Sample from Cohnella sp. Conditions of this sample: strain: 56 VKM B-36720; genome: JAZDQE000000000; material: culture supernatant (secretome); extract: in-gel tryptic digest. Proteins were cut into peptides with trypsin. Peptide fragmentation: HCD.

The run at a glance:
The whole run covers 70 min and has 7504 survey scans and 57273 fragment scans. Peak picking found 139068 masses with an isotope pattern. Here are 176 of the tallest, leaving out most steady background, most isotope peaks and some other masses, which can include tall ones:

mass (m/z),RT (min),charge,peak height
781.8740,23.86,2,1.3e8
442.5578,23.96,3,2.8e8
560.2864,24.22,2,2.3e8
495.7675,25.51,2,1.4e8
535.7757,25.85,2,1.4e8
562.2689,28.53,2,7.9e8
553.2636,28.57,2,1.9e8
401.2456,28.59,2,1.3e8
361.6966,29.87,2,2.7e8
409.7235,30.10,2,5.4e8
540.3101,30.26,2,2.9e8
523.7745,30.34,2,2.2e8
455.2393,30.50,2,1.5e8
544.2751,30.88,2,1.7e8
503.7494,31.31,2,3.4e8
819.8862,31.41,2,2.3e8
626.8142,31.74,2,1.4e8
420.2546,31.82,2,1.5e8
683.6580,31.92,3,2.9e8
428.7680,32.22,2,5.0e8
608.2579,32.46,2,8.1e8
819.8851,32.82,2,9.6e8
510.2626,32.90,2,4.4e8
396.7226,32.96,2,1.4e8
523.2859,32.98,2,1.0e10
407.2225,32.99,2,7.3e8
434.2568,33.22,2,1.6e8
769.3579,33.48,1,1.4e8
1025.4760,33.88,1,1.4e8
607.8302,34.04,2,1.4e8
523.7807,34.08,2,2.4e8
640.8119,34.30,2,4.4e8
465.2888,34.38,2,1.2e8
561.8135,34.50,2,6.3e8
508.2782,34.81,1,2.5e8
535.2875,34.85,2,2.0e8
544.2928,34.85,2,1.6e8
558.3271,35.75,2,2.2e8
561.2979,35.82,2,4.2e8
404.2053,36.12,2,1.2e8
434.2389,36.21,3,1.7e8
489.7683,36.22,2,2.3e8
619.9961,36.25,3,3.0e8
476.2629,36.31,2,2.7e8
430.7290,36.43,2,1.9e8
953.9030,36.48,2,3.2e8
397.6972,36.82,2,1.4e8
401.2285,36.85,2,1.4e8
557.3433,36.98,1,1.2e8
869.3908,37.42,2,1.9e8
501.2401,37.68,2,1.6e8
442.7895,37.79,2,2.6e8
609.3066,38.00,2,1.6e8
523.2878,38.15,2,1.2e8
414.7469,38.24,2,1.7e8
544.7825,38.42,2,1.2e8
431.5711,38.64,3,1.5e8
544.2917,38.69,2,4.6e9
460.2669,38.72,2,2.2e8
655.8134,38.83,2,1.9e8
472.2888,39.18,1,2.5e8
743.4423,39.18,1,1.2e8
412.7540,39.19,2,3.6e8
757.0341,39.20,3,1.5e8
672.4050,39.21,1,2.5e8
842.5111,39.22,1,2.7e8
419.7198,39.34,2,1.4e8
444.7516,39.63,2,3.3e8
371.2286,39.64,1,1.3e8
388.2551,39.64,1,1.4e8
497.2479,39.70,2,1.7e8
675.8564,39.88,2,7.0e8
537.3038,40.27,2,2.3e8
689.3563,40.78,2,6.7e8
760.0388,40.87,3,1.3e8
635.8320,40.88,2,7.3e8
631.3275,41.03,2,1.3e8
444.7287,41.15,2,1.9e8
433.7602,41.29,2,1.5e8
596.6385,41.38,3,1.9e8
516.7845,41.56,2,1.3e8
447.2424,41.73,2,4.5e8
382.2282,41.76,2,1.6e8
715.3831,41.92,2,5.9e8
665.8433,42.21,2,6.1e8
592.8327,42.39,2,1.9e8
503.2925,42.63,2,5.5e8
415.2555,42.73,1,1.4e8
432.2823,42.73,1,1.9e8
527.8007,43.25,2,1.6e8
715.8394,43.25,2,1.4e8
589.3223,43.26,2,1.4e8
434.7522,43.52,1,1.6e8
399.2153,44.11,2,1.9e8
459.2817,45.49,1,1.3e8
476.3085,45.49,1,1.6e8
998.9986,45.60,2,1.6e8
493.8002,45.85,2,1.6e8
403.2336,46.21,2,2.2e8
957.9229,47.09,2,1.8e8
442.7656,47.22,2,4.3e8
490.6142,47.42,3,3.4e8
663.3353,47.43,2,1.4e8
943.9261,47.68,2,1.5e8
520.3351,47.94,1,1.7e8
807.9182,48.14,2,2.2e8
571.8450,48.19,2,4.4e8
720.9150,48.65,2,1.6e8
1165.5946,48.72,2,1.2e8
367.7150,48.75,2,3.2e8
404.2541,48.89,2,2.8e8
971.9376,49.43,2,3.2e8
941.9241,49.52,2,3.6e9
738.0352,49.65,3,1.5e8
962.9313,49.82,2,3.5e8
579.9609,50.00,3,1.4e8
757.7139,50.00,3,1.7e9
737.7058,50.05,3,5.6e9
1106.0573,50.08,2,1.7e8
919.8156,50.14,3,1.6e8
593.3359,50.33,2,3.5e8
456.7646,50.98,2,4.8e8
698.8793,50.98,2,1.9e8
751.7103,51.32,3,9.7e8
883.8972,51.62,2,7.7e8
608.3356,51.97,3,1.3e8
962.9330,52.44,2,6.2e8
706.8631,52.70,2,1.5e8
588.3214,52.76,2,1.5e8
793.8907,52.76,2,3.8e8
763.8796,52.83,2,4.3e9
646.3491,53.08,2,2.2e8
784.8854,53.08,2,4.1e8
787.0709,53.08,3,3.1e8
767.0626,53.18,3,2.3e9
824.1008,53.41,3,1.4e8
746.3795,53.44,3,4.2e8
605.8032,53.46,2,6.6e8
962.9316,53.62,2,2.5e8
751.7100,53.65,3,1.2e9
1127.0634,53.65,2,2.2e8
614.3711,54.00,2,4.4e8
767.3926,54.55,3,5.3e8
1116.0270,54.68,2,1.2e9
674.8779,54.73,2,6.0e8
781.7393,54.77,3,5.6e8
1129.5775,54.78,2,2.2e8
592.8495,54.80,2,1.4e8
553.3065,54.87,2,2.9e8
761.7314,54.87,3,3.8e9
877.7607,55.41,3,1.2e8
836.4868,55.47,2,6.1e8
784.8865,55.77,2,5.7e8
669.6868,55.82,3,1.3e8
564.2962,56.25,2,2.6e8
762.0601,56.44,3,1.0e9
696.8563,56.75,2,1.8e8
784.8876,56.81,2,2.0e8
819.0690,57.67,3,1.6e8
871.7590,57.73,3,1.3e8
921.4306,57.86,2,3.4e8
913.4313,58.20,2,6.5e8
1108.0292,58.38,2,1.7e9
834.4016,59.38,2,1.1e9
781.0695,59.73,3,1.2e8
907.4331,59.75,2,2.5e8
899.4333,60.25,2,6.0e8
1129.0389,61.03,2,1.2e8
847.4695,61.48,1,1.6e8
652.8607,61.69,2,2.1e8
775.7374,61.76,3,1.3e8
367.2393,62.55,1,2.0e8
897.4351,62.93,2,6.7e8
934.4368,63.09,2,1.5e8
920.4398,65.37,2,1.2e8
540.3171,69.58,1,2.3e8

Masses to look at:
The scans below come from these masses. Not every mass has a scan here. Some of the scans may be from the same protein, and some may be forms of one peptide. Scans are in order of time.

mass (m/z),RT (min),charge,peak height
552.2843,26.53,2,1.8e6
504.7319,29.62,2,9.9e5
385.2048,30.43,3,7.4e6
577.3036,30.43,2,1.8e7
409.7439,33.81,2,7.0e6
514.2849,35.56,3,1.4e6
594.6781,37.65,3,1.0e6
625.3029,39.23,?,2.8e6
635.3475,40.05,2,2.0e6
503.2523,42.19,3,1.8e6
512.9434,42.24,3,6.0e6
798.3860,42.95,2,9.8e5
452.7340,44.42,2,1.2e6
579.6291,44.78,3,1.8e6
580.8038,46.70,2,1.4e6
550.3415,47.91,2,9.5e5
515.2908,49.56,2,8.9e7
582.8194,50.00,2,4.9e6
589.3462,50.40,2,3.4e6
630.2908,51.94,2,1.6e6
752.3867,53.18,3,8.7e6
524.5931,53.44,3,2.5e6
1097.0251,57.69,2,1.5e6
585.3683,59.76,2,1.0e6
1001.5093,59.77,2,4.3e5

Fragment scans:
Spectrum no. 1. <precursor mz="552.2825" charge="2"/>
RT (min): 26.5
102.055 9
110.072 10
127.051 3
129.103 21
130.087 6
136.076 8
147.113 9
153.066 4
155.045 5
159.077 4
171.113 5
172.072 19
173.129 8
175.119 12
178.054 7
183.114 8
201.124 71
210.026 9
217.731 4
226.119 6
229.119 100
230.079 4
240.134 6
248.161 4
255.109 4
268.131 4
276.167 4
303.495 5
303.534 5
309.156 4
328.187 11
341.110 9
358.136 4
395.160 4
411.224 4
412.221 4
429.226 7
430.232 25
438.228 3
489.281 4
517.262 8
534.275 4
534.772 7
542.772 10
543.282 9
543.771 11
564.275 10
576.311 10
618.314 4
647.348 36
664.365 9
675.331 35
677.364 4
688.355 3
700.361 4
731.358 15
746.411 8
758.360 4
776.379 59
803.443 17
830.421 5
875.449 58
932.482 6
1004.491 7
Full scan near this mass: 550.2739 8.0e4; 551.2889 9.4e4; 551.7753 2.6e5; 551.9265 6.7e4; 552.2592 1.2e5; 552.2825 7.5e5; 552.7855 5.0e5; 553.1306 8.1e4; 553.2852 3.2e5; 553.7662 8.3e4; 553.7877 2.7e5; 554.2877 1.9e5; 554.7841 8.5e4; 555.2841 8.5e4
Putative peptide: VEVTGTSPGEK - 0.99
What each peak is: 102.06 (immonium E); 129.10 (y1-H2O+); 130.09 (y1-NH3+); 147.11 (y1+); 159.08 (TG internal); 201.12 (a2+); 229.12 (b2+); 328.19 (b3+); 411.22 (b4-H2O+); 412.22 (y4-H2O+); 429.23 (y9-H2O++); 430.23 (y4+); 438.23 (y9++); 517.26 (y5+); 543.28 (precursor-H2O++); 543.77 (precursor-NH3++); 618.31 (y6+); 675.33 (y7+); 776.38 (y8+); 875.45 (y9+); 1004.49 (y10+)

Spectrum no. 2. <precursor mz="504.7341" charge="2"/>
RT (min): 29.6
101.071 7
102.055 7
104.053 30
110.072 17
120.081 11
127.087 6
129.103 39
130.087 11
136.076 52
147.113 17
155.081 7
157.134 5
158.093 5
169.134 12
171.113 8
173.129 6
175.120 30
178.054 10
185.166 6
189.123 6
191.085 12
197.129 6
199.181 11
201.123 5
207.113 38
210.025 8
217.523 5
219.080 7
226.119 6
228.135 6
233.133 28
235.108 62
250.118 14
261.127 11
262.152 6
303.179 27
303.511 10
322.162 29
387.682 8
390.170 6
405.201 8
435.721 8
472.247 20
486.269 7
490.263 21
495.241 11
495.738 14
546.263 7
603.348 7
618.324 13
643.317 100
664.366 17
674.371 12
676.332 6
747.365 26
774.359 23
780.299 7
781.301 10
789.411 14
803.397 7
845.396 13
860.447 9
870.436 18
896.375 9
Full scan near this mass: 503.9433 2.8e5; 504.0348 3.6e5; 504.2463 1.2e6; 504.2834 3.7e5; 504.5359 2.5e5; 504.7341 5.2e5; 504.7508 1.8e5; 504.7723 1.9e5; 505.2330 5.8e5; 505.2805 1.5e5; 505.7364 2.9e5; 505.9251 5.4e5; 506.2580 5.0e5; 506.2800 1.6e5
Putative peptide: YAMPQDQR - 0.99
What each peak is: 101.07 (immonium Q); 104.05 (immonium M); 136.08 (immonium Y); 158.09 (y1-NH3+); 175.12 (y1+); 207.11 (a2+); 226.12 (PQ internal); 235.11 (b2+); 303.18 (y2+); 322.16 (y5++); 387.68 (y6++); 546.26 (y4+); 643.32 (y5+); 774.36 (y6+); 845.40 (y7+)

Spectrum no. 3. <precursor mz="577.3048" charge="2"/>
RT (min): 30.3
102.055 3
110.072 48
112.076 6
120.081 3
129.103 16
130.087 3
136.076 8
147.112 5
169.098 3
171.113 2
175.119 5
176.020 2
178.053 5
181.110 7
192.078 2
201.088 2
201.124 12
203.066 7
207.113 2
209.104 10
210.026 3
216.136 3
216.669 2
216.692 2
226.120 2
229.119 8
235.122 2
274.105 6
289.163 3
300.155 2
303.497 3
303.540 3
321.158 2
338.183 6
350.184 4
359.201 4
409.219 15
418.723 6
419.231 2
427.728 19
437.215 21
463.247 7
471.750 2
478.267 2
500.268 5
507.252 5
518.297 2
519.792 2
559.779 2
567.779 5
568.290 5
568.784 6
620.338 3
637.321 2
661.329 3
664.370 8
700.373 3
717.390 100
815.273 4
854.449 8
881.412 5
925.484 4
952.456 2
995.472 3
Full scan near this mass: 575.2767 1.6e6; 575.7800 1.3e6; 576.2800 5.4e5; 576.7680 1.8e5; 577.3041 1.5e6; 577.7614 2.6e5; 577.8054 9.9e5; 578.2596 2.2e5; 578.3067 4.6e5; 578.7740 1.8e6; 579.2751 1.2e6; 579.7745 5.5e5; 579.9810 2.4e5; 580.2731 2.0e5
Putative peptide: DIAHPISSGTR - 0.99
What each peak is: 110.07 (immonium H); 175.12 (y1+); 181.11 (AH-CO internal); 201.12 (a2+); 209.10 (AH internal); 229.12 (b2+); 235.12 (HP internal); 300.16 (b3+); 359.20 (y7++); 409.22 (a4+); 418.72 (y8-H2O++); 427.73 (y8++); 437.22 (b4+); 463.25 (y9++); 507.25 (y5+); 519.79 (y10++); 568.78 (precursor-NH3++); 620.34 (y6+); 717.39 (y7+); 854.45 (y8+); 925.48 (y9+)

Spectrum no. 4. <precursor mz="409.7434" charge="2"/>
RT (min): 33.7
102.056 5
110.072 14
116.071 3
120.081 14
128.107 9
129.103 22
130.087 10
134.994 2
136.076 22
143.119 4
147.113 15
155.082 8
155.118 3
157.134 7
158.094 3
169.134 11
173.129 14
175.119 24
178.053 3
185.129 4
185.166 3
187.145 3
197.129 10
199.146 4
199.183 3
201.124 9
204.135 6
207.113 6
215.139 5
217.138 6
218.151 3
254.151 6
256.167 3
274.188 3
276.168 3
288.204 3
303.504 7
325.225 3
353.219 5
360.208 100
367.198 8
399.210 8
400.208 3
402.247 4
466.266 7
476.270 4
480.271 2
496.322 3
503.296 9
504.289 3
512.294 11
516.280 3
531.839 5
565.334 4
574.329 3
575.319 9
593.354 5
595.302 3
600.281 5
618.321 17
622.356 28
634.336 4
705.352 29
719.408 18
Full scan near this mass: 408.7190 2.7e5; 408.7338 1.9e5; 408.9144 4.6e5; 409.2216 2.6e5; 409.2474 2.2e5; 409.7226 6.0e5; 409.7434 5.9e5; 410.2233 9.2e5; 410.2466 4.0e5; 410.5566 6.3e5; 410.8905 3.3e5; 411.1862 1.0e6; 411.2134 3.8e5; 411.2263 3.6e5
Putative peptide: VPGVVYGK - 0.99
What each peak is: 129.10 (y1-H2O+); 130.09 (y1-NH3+); 136.08 (immonium Y); 147.11 (y1+); 155.08 (PG internal); 169.13 (a2+); 197.13 (b2+); 199.15 (VV internal); 204.14 (y2+); 254.15 (b3+); 256.17 (GVV internal); 325.23 (a4+); 353.22 (b4+); 360.21 (y7++); 367.20 (y3+); 466.27 (y4+); 516.28 (PGVVY internal); 565.33 (y5+); 622.36 (y6+); 719.41 (y7+)

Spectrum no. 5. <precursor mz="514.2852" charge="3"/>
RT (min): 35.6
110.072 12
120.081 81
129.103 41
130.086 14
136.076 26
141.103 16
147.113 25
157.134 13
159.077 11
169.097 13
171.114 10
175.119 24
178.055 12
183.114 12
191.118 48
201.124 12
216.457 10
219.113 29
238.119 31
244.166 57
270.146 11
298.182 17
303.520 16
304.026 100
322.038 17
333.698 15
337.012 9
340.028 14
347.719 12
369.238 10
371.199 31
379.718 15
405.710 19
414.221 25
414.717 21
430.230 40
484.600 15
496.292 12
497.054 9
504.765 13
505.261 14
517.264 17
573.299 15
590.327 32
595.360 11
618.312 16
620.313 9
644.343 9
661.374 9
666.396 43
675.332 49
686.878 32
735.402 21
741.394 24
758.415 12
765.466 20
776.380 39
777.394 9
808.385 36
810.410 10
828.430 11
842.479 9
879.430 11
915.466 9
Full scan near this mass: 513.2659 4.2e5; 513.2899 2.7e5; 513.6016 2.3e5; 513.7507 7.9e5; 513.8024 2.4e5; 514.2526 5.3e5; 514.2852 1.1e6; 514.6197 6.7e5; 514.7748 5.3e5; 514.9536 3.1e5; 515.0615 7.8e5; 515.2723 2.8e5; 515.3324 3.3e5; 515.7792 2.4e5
Compared with scan 1, the neutral mass is about 437.28 Da heavier. Recurring here: scan 1's y1+, y4+, y5+, y6+, y7+ and y8+. Shifted by that mass: that scan's b2+ to 666.40 (b6+ here), b3+ to 765.47 (b7+ here).
Putative peptide: APVRVE[+14.0157]VTGTSPGEK - 0.50 or APVR[+14.0157]VEVTGTSPGEK - 0.35
Too few site-determining ions to place the modification firmly.
What each peak is for the first candidate: 129.10 (y1-H2O+); 130.09 (y1-NH3+); 141.10 (a2+); 147.11 (y1+); 169.10 (b2+); 333.70 (b6++); 430.23 (y4+); 517.26 (y5+); 595.36 (PVRVE[+14.0157] internal); 618.31 (y6+); 666.40 (b6+); 675.33 (y7+); 686.88 (y13++); 735.40 (y14++); 765.47 (b7+); 776.38 (y8+)

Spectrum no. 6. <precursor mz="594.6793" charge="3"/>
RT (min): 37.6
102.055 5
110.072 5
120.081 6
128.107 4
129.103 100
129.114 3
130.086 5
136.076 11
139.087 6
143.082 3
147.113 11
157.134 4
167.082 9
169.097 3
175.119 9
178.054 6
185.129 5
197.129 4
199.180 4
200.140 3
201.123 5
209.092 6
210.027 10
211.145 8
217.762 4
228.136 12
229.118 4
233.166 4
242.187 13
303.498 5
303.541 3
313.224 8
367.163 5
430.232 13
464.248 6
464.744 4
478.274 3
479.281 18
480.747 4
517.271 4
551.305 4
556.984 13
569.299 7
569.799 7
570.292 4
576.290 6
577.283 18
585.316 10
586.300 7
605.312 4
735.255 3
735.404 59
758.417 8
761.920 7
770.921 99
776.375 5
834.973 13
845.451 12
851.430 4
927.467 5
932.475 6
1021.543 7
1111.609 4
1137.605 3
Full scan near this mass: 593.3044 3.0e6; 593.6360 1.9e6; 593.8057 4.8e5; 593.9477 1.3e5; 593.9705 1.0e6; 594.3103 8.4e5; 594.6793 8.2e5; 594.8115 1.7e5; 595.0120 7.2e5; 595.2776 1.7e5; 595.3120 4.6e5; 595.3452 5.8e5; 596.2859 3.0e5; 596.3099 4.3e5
Putative peptide: IKAPVRVE[+14.0157]VTGTSPGEK - 0.25 or IKAPVR[+14.0157]VEVTGTSPGEK - 0.15
Too few site-determining ions to place the modification firmly.
What each peak is for the first candidate: 102.06 (immonium E); 129.10 (y1-H2O+); 129.11 (immonium R); 130.09 (y1-NH3+); 147.11 (y1+); 197.13 (b4-NH3++); 242.19 (b2+); 313.22 (b3+); 430.23 (y4+); 556.98 (y16+++); 735.40 (y14++); 761.92 (y15-H2O++); 770.92 (y15++); 776.38 (y8+); 834.97 (y16++)

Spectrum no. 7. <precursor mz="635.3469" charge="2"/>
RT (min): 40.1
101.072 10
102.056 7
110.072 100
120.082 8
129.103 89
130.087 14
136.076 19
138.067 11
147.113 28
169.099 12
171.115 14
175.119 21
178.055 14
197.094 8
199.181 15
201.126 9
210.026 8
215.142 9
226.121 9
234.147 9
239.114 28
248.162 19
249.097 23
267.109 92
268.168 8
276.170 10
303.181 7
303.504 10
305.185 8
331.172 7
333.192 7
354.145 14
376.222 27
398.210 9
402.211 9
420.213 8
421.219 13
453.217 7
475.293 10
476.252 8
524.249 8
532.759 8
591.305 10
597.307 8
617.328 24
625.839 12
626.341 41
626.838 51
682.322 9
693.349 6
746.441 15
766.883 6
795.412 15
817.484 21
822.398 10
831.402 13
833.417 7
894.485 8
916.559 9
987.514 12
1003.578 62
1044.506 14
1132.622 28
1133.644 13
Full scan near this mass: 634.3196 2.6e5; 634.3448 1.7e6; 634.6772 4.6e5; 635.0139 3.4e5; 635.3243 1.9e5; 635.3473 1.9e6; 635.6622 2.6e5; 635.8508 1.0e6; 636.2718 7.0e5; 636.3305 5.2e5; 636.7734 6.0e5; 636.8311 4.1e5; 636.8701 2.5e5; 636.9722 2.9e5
Putative peptide: HESVASALVGATK - 0.99
What each peak is: 102.06 (immonium E); 110.07 (immonium H); 129.10 (y1-H2O+); 130.09 (y1-NH3+); 147.11 (y1+); 171.12 (VA internal); 239.11 (a2+); 248.16 (y2+); 249.10 (b2-H2O+); 267.11 (b2+); 354.15 (b3+); 376.22 (y4+); 398.21 (b8++); 453.22 (b4+); 475.29 (y5+); 476.25 (b10++); 524.25 (b5+); 626.34 (precursor-H2O++); 626.84 (precursor-NH3++); 682.32 (b7+); 746.44 (y8+); 795.41 (b8+); 817.48 (y9+); 894.49 (b9+); 916.56 (y10+); 1003.58 (y11+); 1132.62 (y12+)

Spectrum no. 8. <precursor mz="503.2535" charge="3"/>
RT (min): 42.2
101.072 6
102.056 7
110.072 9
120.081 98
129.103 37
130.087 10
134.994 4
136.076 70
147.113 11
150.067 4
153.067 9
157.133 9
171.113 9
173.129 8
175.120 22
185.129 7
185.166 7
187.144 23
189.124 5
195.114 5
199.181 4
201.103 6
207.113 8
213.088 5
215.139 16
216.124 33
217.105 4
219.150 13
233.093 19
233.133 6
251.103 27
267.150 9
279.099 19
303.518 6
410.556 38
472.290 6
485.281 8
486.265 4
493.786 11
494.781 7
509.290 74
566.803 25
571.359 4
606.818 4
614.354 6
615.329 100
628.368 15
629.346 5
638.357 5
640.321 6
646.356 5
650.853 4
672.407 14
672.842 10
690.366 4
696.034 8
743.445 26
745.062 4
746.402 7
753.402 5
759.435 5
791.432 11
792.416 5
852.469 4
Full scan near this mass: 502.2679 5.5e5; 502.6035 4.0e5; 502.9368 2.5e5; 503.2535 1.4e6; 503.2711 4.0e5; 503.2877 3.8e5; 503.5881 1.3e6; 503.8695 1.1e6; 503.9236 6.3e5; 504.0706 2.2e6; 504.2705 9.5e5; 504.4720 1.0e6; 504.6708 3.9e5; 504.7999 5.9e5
Putative peptide: YDPDTRLEETLR - 0.90
What each peak is: 102.06 (immonium E); 136.08 (immonium Y); 175.12 (y1+); 251.10 (a2+); 279.10 (b2+); 410.56 (y10+++); 486.27 (DTRL internal); 509.29 (y8++); 566.80 (y9++); 606.82 (y10-NH3++); 615.33 (y10++); 672.84 (y11++)

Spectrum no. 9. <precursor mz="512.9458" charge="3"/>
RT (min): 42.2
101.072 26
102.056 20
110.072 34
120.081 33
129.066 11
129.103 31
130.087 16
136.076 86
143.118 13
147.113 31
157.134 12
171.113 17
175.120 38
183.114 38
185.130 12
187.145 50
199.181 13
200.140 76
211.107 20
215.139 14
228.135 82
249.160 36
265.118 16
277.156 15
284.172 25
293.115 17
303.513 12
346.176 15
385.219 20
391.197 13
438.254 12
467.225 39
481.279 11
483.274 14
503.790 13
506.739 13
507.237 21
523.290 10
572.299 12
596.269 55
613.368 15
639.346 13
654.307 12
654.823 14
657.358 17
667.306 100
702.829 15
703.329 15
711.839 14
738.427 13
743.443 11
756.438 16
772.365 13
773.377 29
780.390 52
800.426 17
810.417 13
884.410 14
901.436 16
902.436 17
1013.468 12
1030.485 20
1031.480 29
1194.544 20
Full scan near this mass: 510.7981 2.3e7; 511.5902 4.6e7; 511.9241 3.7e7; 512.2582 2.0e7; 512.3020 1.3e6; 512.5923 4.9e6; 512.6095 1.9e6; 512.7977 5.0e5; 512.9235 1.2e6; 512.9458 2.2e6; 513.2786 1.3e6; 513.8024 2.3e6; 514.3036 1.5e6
Putative peptide: EKIQSAVLAEYER as its M+1 isotope - 0.99
What each peak is: 101.07 (immonium Q); 102.06 (a1+); 136.08 (immonium Y); 175.12 (y1+); 467.23 (y3+); 481.28 (b4-H2O+); 596.27 (y4+); 639.35 (b6-H2O+); 657.36 (b6+); 667.31 (y5+); 780.39 (y6+)

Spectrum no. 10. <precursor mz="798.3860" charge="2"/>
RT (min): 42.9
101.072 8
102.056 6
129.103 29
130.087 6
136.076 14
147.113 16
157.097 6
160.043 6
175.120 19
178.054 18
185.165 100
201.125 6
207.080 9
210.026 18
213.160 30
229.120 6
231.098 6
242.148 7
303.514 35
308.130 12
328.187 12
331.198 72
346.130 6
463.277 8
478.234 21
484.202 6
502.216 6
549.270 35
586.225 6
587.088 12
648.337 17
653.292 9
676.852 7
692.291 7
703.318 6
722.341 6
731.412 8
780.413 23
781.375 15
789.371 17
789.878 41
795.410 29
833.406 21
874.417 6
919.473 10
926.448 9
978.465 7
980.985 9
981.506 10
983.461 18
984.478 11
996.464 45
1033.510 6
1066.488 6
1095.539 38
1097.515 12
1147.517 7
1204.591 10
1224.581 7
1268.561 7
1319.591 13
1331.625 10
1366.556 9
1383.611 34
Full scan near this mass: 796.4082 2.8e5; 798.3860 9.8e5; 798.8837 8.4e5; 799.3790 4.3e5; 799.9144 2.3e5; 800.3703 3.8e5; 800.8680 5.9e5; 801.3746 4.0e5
Putative peptide: VIDGNNGMFVAM[+15.9949]PSK - 0.99
What each peak is: 129.10 (y1-H2O+); 130.09 (y1-NH3+); 147.11 (y1+); 185.17 (a2+); 201.13 (ID-CO internal); 213.16 (b2+); 229.12 (ID internal); 328.19 (b3+); 331.20 (y3+); 478.23 (y4+); 549.27 (y5+); 648.34 (y6+); 653.29 (b7-NH3+); 731.41 (y7-CH4SO+); 789.37 (precursor-H2O++); 795.41 (y7+); 919.47 (y9-CH4SO+); 926.45 (y8+); 983.46 (y9+); 1033.51 (y10-CH4SO+); 1097.52 (y10+); 1383.61 (y13+)

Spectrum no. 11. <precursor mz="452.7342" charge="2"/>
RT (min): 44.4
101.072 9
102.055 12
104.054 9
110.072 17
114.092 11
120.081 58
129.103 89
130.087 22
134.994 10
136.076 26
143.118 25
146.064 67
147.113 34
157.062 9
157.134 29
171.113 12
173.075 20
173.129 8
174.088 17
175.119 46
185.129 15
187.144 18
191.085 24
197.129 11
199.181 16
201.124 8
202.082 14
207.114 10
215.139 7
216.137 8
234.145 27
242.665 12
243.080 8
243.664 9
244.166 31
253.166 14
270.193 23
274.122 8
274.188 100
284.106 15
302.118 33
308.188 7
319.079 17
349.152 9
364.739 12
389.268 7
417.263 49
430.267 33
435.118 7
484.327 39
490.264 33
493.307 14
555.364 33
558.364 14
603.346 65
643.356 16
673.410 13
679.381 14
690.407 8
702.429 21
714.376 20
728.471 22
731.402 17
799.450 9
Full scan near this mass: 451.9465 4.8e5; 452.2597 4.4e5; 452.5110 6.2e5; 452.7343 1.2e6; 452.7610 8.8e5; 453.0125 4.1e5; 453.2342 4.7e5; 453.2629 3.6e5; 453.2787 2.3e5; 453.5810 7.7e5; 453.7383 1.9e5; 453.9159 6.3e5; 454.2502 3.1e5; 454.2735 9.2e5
Putative peptide: [+42.0106]-MQITDVR - 0.98
What each peak is: 101.07 (immonium Q); 104.05 (immonium M); 146.06 (a1+); 175.12 (y1+); 274.12 (a2+); 274.19 (y2+); 284.11 (b2-H2O+); 302.12 (b2+); 490.26 (y4+); 603.35 (y5+); 714.38 (y6-NH3+); 731.40 (y6+)

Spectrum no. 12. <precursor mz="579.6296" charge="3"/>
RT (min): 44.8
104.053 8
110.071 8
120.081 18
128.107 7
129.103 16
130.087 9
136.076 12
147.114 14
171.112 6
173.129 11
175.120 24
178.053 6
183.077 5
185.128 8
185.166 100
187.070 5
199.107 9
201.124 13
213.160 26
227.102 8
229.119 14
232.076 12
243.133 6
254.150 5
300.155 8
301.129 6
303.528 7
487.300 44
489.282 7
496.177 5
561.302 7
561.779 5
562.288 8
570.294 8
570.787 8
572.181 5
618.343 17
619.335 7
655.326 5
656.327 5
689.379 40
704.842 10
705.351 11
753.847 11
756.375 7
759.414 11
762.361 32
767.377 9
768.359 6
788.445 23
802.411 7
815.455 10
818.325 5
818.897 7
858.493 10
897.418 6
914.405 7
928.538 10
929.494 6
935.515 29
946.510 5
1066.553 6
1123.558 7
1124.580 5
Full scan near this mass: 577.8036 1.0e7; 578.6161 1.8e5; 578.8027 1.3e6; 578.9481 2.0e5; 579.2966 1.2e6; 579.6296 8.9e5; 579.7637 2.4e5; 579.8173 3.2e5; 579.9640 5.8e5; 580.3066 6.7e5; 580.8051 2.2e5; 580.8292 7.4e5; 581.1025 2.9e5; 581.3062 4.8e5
Putative peptide: VIDGNNGMFVAMPSKR as its M+1 isotope - 0.99
What each peak is: 104.05 (immonium M); 120.08 (immonium F); 171.11 (VA internal); 175.12 (y1+); 185.17 (a2+); 201.12 (ID-CO internal); 213.16 (b2+); 229.12 (ID internal); 487.30 (y4+); 562.29 (y10++); 618.34 (y5+); 689.38 (y6+); 704.84 (y13++); 753.85 (y14-NH3++); 762.36 (y14++); 788.45 (y7+); 818.90 (y15++); 935.52 (y8+); 1066.55 (y9+); 1123.56 (y10+)

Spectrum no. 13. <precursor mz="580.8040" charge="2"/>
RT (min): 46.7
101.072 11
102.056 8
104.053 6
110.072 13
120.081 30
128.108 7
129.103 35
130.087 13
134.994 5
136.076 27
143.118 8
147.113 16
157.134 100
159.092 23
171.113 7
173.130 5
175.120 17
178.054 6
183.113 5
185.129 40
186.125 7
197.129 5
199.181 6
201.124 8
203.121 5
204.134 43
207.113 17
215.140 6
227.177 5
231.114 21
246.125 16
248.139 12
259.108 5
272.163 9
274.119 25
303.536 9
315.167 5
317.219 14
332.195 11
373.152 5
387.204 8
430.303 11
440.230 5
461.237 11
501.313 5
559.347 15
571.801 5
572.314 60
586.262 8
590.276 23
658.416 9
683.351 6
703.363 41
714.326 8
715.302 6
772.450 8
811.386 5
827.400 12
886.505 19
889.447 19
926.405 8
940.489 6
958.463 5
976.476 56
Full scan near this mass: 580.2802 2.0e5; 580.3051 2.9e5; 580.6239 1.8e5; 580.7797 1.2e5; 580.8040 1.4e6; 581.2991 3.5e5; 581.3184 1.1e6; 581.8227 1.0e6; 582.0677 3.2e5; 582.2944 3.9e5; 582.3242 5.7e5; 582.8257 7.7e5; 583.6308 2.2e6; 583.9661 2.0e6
Putative peptide: SIAWLEEQGK - 0.99
What each peak is: 101.07 (immonium Q); 102.06 (immonium E); 129.10 (y1-H2O+); 130.09 (y1-NH3+); 147.11 (y1+); 159.09 (immonium W); 173.13 (a2+); 183.11 (b2-H2O+); 186.13 (y2-H2O+); 201.12 (b2+); 204.13 (y2+); 272.16 (b3+); 315.17 (y3-NH3+); 332.20 (y3+); 440.23 (b4-H2O+); 461.24 (y4+); 571.80 (precursor-H2O++); 590.28 (y5+); 703.36 (y6+); 889.45 (y7+)

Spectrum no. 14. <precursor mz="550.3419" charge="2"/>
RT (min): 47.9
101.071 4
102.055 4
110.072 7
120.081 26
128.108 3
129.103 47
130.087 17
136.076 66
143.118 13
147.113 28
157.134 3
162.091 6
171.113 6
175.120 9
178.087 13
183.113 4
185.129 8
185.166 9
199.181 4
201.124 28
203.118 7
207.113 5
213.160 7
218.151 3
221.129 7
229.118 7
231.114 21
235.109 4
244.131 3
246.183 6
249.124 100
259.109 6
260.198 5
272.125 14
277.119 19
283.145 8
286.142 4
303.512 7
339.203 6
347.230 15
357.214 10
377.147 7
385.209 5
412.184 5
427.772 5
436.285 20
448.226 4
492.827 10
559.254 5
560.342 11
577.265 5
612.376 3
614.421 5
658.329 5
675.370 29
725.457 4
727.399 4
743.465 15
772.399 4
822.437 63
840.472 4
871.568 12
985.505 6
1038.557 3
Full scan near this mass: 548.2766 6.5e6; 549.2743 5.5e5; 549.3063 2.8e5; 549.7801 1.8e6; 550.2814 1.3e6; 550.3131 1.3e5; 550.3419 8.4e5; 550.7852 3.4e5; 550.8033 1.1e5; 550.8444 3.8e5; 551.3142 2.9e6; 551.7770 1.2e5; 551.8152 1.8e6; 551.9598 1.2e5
Putative peptide: DIKELQLIK - 0.99
What each peak is: 101.07 (immonium Q); 102.06 (immonium E); 129.10 (y1-H2O+); 130.09 (y1-NH3+); 147.11 (y1+); 201.12 (a2+); 229.12 (b2+); 260.20 (y2+); 339.20 (b3-H2O+); 357.21 (b3+); 427.77 (y7-NH3++); 436.29 (y7++); 492.83 (y8++); 614.42 (y5+); 725.46 (y6-H2O+); 727.40 (b6+); 743.47 (y6+); 871.57 (y7+)

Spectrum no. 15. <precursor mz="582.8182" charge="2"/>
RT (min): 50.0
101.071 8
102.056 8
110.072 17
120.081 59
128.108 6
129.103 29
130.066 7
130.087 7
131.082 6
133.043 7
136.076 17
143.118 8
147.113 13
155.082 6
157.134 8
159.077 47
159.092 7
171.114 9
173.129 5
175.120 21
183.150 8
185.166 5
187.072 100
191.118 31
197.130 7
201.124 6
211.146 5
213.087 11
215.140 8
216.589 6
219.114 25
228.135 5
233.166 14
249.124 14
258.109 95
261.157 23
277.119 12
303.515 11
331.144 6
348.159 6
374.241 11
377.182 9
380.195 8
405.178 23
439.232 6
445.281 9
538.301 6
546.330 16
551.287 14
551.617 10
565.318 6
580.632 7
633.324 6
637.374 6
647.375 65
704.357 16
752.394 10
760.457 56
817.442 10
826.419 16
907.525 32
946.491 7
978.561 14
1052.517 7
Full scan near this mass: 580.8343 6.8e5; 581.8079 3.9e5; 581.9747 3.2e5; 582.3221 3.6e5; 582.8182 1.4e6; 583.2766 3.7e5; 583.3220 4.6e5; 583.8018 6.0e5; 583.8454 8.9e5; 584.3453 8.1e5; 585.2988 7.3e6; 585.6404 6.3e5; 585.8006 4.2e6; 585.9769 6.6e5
Putative peptide: DAAFITTALNK - 0.99
What each peak is: 120.08 (immonium F); 129.10 (y1-H2O+); 130.09 (y1-NH3+); 147.11 (y1+); 159.08 (a2+); 187.07 (b2+); 191.12 (AF-CO internal); 197.13 (IT-H2O internal); 215.14 (IT internal); 219.11 (AF internal); 228.14 (LN internal); 258.11 (b3+); 261.16 (y2+); 374.24 (y3+); 377.18 (a4+); 405.18 (b4+); 445.28 (y4+); 546.33 (y5+); 647.38 (y6+); 760.46 (y7+); 907.53 (y8+); 978.56 (y9+)

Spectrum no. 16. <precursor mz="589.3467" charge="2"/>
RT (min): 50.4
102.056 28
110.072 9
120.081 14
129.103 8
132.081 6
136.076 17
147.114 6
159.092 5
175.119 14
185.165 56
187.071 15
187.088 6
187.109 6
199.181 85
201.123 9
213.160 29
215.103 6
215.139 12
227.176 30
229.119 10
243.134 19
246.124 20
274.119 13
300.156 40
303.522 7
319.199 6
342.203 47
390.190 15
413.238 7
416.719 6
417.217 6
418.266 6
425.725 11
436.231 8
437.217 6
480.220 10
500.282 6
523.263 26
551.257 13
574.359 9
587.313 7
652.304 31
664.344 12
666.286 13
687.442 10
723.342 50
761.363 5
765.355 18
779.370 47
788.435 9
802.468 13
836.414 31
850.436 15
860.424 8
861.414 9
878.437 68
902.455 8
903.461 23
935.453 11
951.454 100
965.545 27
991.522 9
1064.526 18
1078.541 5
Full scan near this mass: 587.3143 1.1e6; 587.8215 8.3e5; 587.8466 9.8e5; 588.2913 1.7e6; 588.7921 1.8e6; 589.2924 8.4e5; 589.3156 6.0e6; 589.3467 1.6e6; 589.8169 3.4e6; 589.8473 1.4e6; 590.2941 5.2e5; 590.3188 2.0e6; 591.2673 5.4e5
Putative peptide: VLYDLGVVATK - 0.99
What each peak is: 129.10 (y1-H2O+); 136.08 (immonium Y); 147.11 (y1+); 185.17 (a2+); 213.16 (b2+); 319.20 (y3+); 418.27 (y4+); 574.36 (y6+); 687.44 (y7+); 802.47 (y8+)

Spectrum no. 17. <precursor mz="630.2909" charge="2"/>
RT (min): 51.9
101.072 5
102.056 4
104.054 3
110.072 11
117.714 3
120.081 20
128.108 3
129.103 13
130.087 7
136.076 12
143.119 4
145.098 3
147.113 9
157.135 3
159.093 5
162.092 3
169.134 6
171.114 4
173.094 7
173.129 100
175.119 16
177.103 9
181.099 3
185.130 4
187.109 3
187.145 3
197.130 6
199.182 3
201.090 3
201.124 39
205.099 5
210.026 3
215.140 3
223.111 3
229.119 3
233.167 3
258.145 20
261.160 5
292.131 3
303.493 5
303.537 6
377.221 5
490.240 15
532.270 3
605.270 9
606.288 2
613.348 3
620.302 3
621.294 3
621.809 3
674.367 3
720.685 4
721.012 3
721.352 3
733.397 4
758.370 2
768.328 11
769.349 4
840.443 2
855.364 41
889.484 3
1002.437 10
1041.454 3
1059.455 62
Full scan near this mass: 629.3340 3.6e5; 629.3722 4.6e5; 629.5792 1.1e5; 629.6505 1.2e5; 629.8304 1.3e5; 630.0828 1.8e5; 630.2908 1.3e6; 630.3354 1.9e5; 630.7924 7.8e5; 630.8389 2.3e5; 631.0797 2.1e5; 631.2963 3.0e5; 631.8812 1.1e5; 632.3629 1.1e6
Putative peptide: no confident match

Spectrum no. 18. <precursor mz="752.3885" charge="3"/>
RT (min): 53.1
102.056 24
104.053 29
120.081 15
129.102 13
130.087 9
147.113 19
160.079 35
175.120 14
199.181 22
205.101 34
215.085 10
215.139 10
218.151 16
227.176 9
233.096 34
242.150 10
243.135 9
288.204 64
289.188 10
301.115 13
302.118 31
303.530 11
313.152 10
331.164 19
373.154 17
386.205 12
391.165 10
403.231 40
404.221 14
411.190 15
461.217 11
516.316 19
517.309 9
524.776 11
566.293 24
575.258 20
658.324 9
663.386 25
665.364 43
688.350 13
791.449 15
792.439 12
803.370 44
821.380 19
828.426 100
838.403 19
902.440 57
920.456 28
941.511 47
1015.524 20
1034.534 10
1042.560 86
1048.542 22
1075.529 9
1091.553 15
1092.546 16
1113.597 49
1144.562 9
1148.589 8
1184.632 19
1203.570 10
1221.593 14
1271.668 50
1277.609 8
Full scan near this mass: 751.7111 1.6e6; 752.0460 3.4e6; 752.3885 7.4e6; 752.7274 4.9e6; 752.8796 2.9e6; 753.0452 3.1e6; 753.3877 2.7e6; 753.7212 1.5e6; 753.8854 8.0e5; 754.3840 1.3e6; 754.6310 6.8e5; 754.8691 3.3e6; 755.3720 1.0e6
Putative peptide: unidentified

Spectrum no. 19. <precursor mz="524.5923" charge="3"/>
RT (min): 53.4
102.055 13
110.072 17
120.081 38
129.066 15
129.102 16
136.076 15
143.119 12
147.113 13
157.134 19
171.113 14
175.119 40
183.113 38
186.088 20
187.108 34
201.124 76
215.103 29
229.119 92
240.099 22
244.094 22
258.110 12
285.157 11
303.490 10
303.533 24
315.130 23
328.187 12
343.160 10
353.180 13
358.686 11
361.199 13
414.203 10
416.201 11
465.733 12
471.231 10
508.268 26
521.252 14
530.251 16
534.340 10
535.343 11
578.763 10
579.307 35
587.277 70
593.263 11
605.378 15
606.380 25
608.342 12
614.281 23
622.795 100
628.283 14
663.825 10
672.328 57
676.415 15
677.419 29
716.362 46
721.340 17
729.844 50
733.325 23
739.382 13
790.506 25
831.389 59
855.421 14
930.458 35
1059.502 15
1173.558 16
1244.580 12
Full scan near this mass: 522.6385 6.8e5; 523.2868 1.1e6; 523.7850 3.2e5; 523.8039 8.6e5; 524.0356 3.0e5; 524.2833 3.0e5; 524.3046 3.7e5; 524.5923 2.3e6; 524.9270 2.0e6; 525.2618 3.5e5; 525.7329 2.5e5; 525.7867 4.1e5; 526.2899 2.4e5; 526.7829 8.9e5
Putative peptide: LDVANEVDHAFWR - 0.99
What each peak is: 102.06 (immonium E); 110.07 (immonium H); 120.08 (immonium F); 143.12 (VA-CO internal); 171.11 (VA internal); 175.12 (y1+); 186.09 (AN internal); 187.11 (DV-CO internal); 201.12 (a2+); 215.10 (DV internal); 229.12 (b2+); 244.09 (NE internal); 285.16 (VAN internal); 315.13 (ANE internal); 328.19 (b3+); 343.16 (NEV internal); 358.69 (y5++); 361.20 (y2+); 416.20 (y6++); 465.73 (y7++); 508.27 (y3+); 521.25 (y8-H2O++); 530.25 (y8++); 578.76 (y9-NH3++); 579.31 (y4+); 587.28 (y9++); 614.28 (y10-NH3++); 622.80 (y10++); 672.33 (y11++); 716.36 (y5+); 729.84 (y12++); 831.39 (y6+); 930.46 (y7+); 1059.50 (y8+); 1244.58 (y10+)

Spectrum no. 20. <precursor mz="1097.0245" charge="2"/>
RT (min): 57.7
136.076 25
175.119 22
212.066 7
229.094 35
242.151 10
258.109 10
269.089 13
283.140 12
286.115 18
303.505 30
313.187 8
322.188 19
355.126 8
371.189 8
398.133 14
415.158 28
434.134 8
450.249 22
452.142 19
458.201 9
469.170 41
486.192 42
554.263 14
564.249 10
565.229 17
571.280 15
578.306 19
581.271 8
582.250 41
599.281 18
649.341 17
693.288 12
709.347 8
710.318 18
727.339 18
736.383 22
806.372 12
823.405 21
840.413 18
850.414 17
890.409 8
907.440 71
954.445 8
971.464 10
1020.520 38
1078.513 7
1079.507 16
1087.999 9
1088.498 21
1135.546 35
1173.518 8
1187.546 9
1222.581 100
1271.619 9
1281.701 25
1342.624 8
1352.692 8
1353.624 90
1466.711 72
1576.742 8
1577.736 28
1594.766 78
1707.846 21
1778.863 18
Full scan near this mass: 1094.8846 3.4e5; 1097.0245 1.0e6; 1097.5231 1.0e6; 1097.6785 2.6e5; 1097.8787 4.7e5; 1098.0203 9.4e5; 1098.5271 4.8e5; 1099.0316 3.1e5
Putative peptide: unassigned

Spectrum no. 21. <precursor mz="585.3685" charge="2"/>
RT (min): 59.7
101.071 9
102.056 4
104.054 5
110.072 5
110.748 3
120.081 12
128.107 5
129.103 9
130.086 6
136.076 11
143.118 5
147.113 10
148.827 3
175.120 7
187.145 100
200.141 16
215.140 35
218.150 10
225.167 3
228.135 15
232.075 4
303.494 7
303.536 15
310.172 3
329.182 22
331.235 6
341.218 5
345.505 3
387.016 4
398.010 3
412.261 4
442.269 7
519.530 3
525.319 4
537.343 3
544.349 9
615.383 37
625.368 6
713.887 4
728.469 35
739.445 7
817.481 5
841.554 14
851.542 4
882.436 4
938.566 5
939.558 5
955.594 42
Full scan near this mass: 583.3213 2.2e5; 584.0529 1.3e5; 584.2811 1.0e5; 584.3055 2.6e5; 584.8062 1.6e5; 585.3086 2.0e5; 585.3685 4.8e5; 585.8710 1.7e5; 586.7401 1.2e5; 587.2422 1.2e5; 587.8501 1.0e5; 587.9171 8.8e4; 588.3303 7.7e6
Putative peptide: TLNLLANVLAK - 0.99
What each peak is: 129.10 (y1-H2O+); 130.09 (y1-NH3+); 147.11 (y1+); 187.15 (a2+); 200.14 (y2-H2O+); 215.14 (b2+); 218.15 (y2+); 228.14 (LN internal); 329.18 (b3+); 331.24 (y3+); 341.22 (LNL internal); 442.27 (b4+); 537.34 (b5-H2O+); 544.35 (y5+); 615.38 (y6+); 728.47 (y7+); 841.55 (y8+); 938.57 (y9-NH3+); 955.59 (y9+)

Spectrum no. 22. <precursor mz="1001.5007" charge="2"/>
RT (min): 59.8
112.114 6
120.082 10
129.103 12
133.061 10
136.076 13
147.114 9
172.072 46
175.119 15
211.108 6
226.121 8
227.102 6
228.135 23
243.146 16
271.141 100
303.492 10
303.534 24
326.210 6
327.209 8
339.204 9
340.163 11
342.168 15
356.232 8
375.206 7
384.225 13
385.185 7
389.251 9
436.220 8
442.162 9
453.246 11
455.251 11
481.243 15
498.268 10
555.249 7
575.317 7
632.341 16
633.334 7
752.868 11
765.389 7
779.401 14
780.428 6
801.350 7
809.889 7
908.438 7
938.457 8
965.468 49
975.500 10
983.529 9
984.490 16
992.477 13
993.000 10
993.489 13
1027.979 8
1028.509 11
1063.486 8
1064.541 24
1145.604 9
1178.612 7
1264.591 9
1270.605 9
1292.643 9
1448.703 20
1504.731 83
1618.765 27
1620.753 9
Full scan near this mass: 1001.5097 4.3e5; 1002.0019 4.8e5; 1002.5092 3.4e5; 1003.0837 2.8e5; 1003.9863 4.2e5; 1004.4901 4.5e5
Putative peptide: GNVINPDDIVGEFGADTLR - 0.99
What each peak is: 120.08 (immonium F); 172.07 (b2+); 175.12 (y1+); 228.14 (IN internal); 243.15 (a3+); 271.14 (b3+); 356.23 (a4+); 384.23 (b4+); 389.25 (y3+); 481.24 (b5-NH3+); 498.27 (b5+); 575.32 (y5+); 632.34 (y6+); 752.87 (y14++); 779.40 (y7+); 809.89 (y15++); 908.44 (y8+); 938.46 (b9+); 965.47 (y9+); 1064.54 (y10+); 1292.64 (y12+); 1504.73 (y14+); 1618.77 (y15+)

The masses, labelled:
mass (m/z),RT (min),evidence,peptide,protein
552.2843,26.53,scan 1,VEVTGTSPGEK,rplY
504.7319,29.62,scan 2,YAMPQDQR,argR
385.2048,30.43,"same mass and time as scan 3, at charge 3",DIAHPISSGTR,spoVG
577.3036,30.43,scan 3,DIAHPISSGTR,spoVG
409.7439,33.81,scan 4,VPGVVYGK,rplY
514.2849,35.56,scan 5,APVRVE[+14.0157]VTGTSPGEK (site uncertain),rplY
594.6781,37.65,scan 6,IKAPVRVE[+14.0157]VTGTSPGEK (only a guess),"rplY, if the peptide is right"
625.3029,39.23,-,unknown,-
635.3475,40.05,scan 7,HESVASALVGATK,Aldo/keto reductase family protein (A0ABT6THG2)
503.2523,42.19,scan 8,YDPDTRLEETLR,Aldo/keto reductase family protein (A0ABT6THG2)
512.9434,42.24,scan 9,EKIQSAVLAEYER as its M+1 isotope,spoVG
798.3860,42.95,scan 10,VIDGNNGMFVAM[+15.9949]PSK,spoVG
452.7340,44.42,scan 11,[+42.0106]-MQITDVR,spoVG
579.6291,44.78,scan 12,VIDGNNGMFVAMPSKR as its M+1 isotope,spoVG
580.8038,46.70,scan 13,SIAWLEEQGK,leuS
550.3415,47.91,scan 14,DIKELQLIK,argR
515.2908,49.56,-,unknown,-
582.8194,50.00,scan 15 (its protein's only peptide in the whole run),DAAFITTALNK,Glycoside hydrolase family 15 protein (A0ABT6TMW3) (rests on one peptide)
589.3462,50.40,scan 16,VLYDLGVVATK,leuS
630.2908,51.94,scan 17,unknown,-
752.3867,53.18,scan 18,unknown,-
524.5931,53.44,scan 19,LDVANEVDHAFWR,Glycosidase (A0A3D9I6T0)
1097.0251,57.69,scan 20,unknown,-
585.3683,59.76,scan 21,TLNLLANVLAK,dat
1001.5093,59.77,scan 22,GNVINPDDIVGEFGADTLR,leuS

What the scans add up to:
- Scans 1, 4 and 5: 3 peptides of Large ribosomal subunit protein bL25 (rplY, A0ABT6TT01, Cohnella hashimotonis). These scans cover residues 27-34 and 103-117 of its 215 residues. Scan 6 may belong here too.
- Scans 2 and 14: 2 peptides of Arginine repressor (argR, A0ABT6TGC9, Cohnella hashimotonis). These scans cover residues 43-51 and 61-68 of its 149 residues.
- Scans 3, 9, 10, 11 and 12: 5 peptides of Putative septation protein SpoVG (spoVG, A0ABT6TRF4, Cohnella hashimotonis). These scans cover residues 1-7, 36-51 and 59-82 of its 95 residues.
- Scans 7 and 8: 2 peptides of Aldo/keto reductase family protein (KB449_13680, A0ABT6THG2, Cohnella hashimotonis). These scans cover residues 123-134 and 275-287 of its 315 residues.
- Scans 13, 16 and 22: 3 peptides of Leucine--tRNA ligase (leuS, A0ABT6TL95, Cohnella hashimotonis). These scans cover residues 402-411, 554-564 and 589-607 of its 812 residues.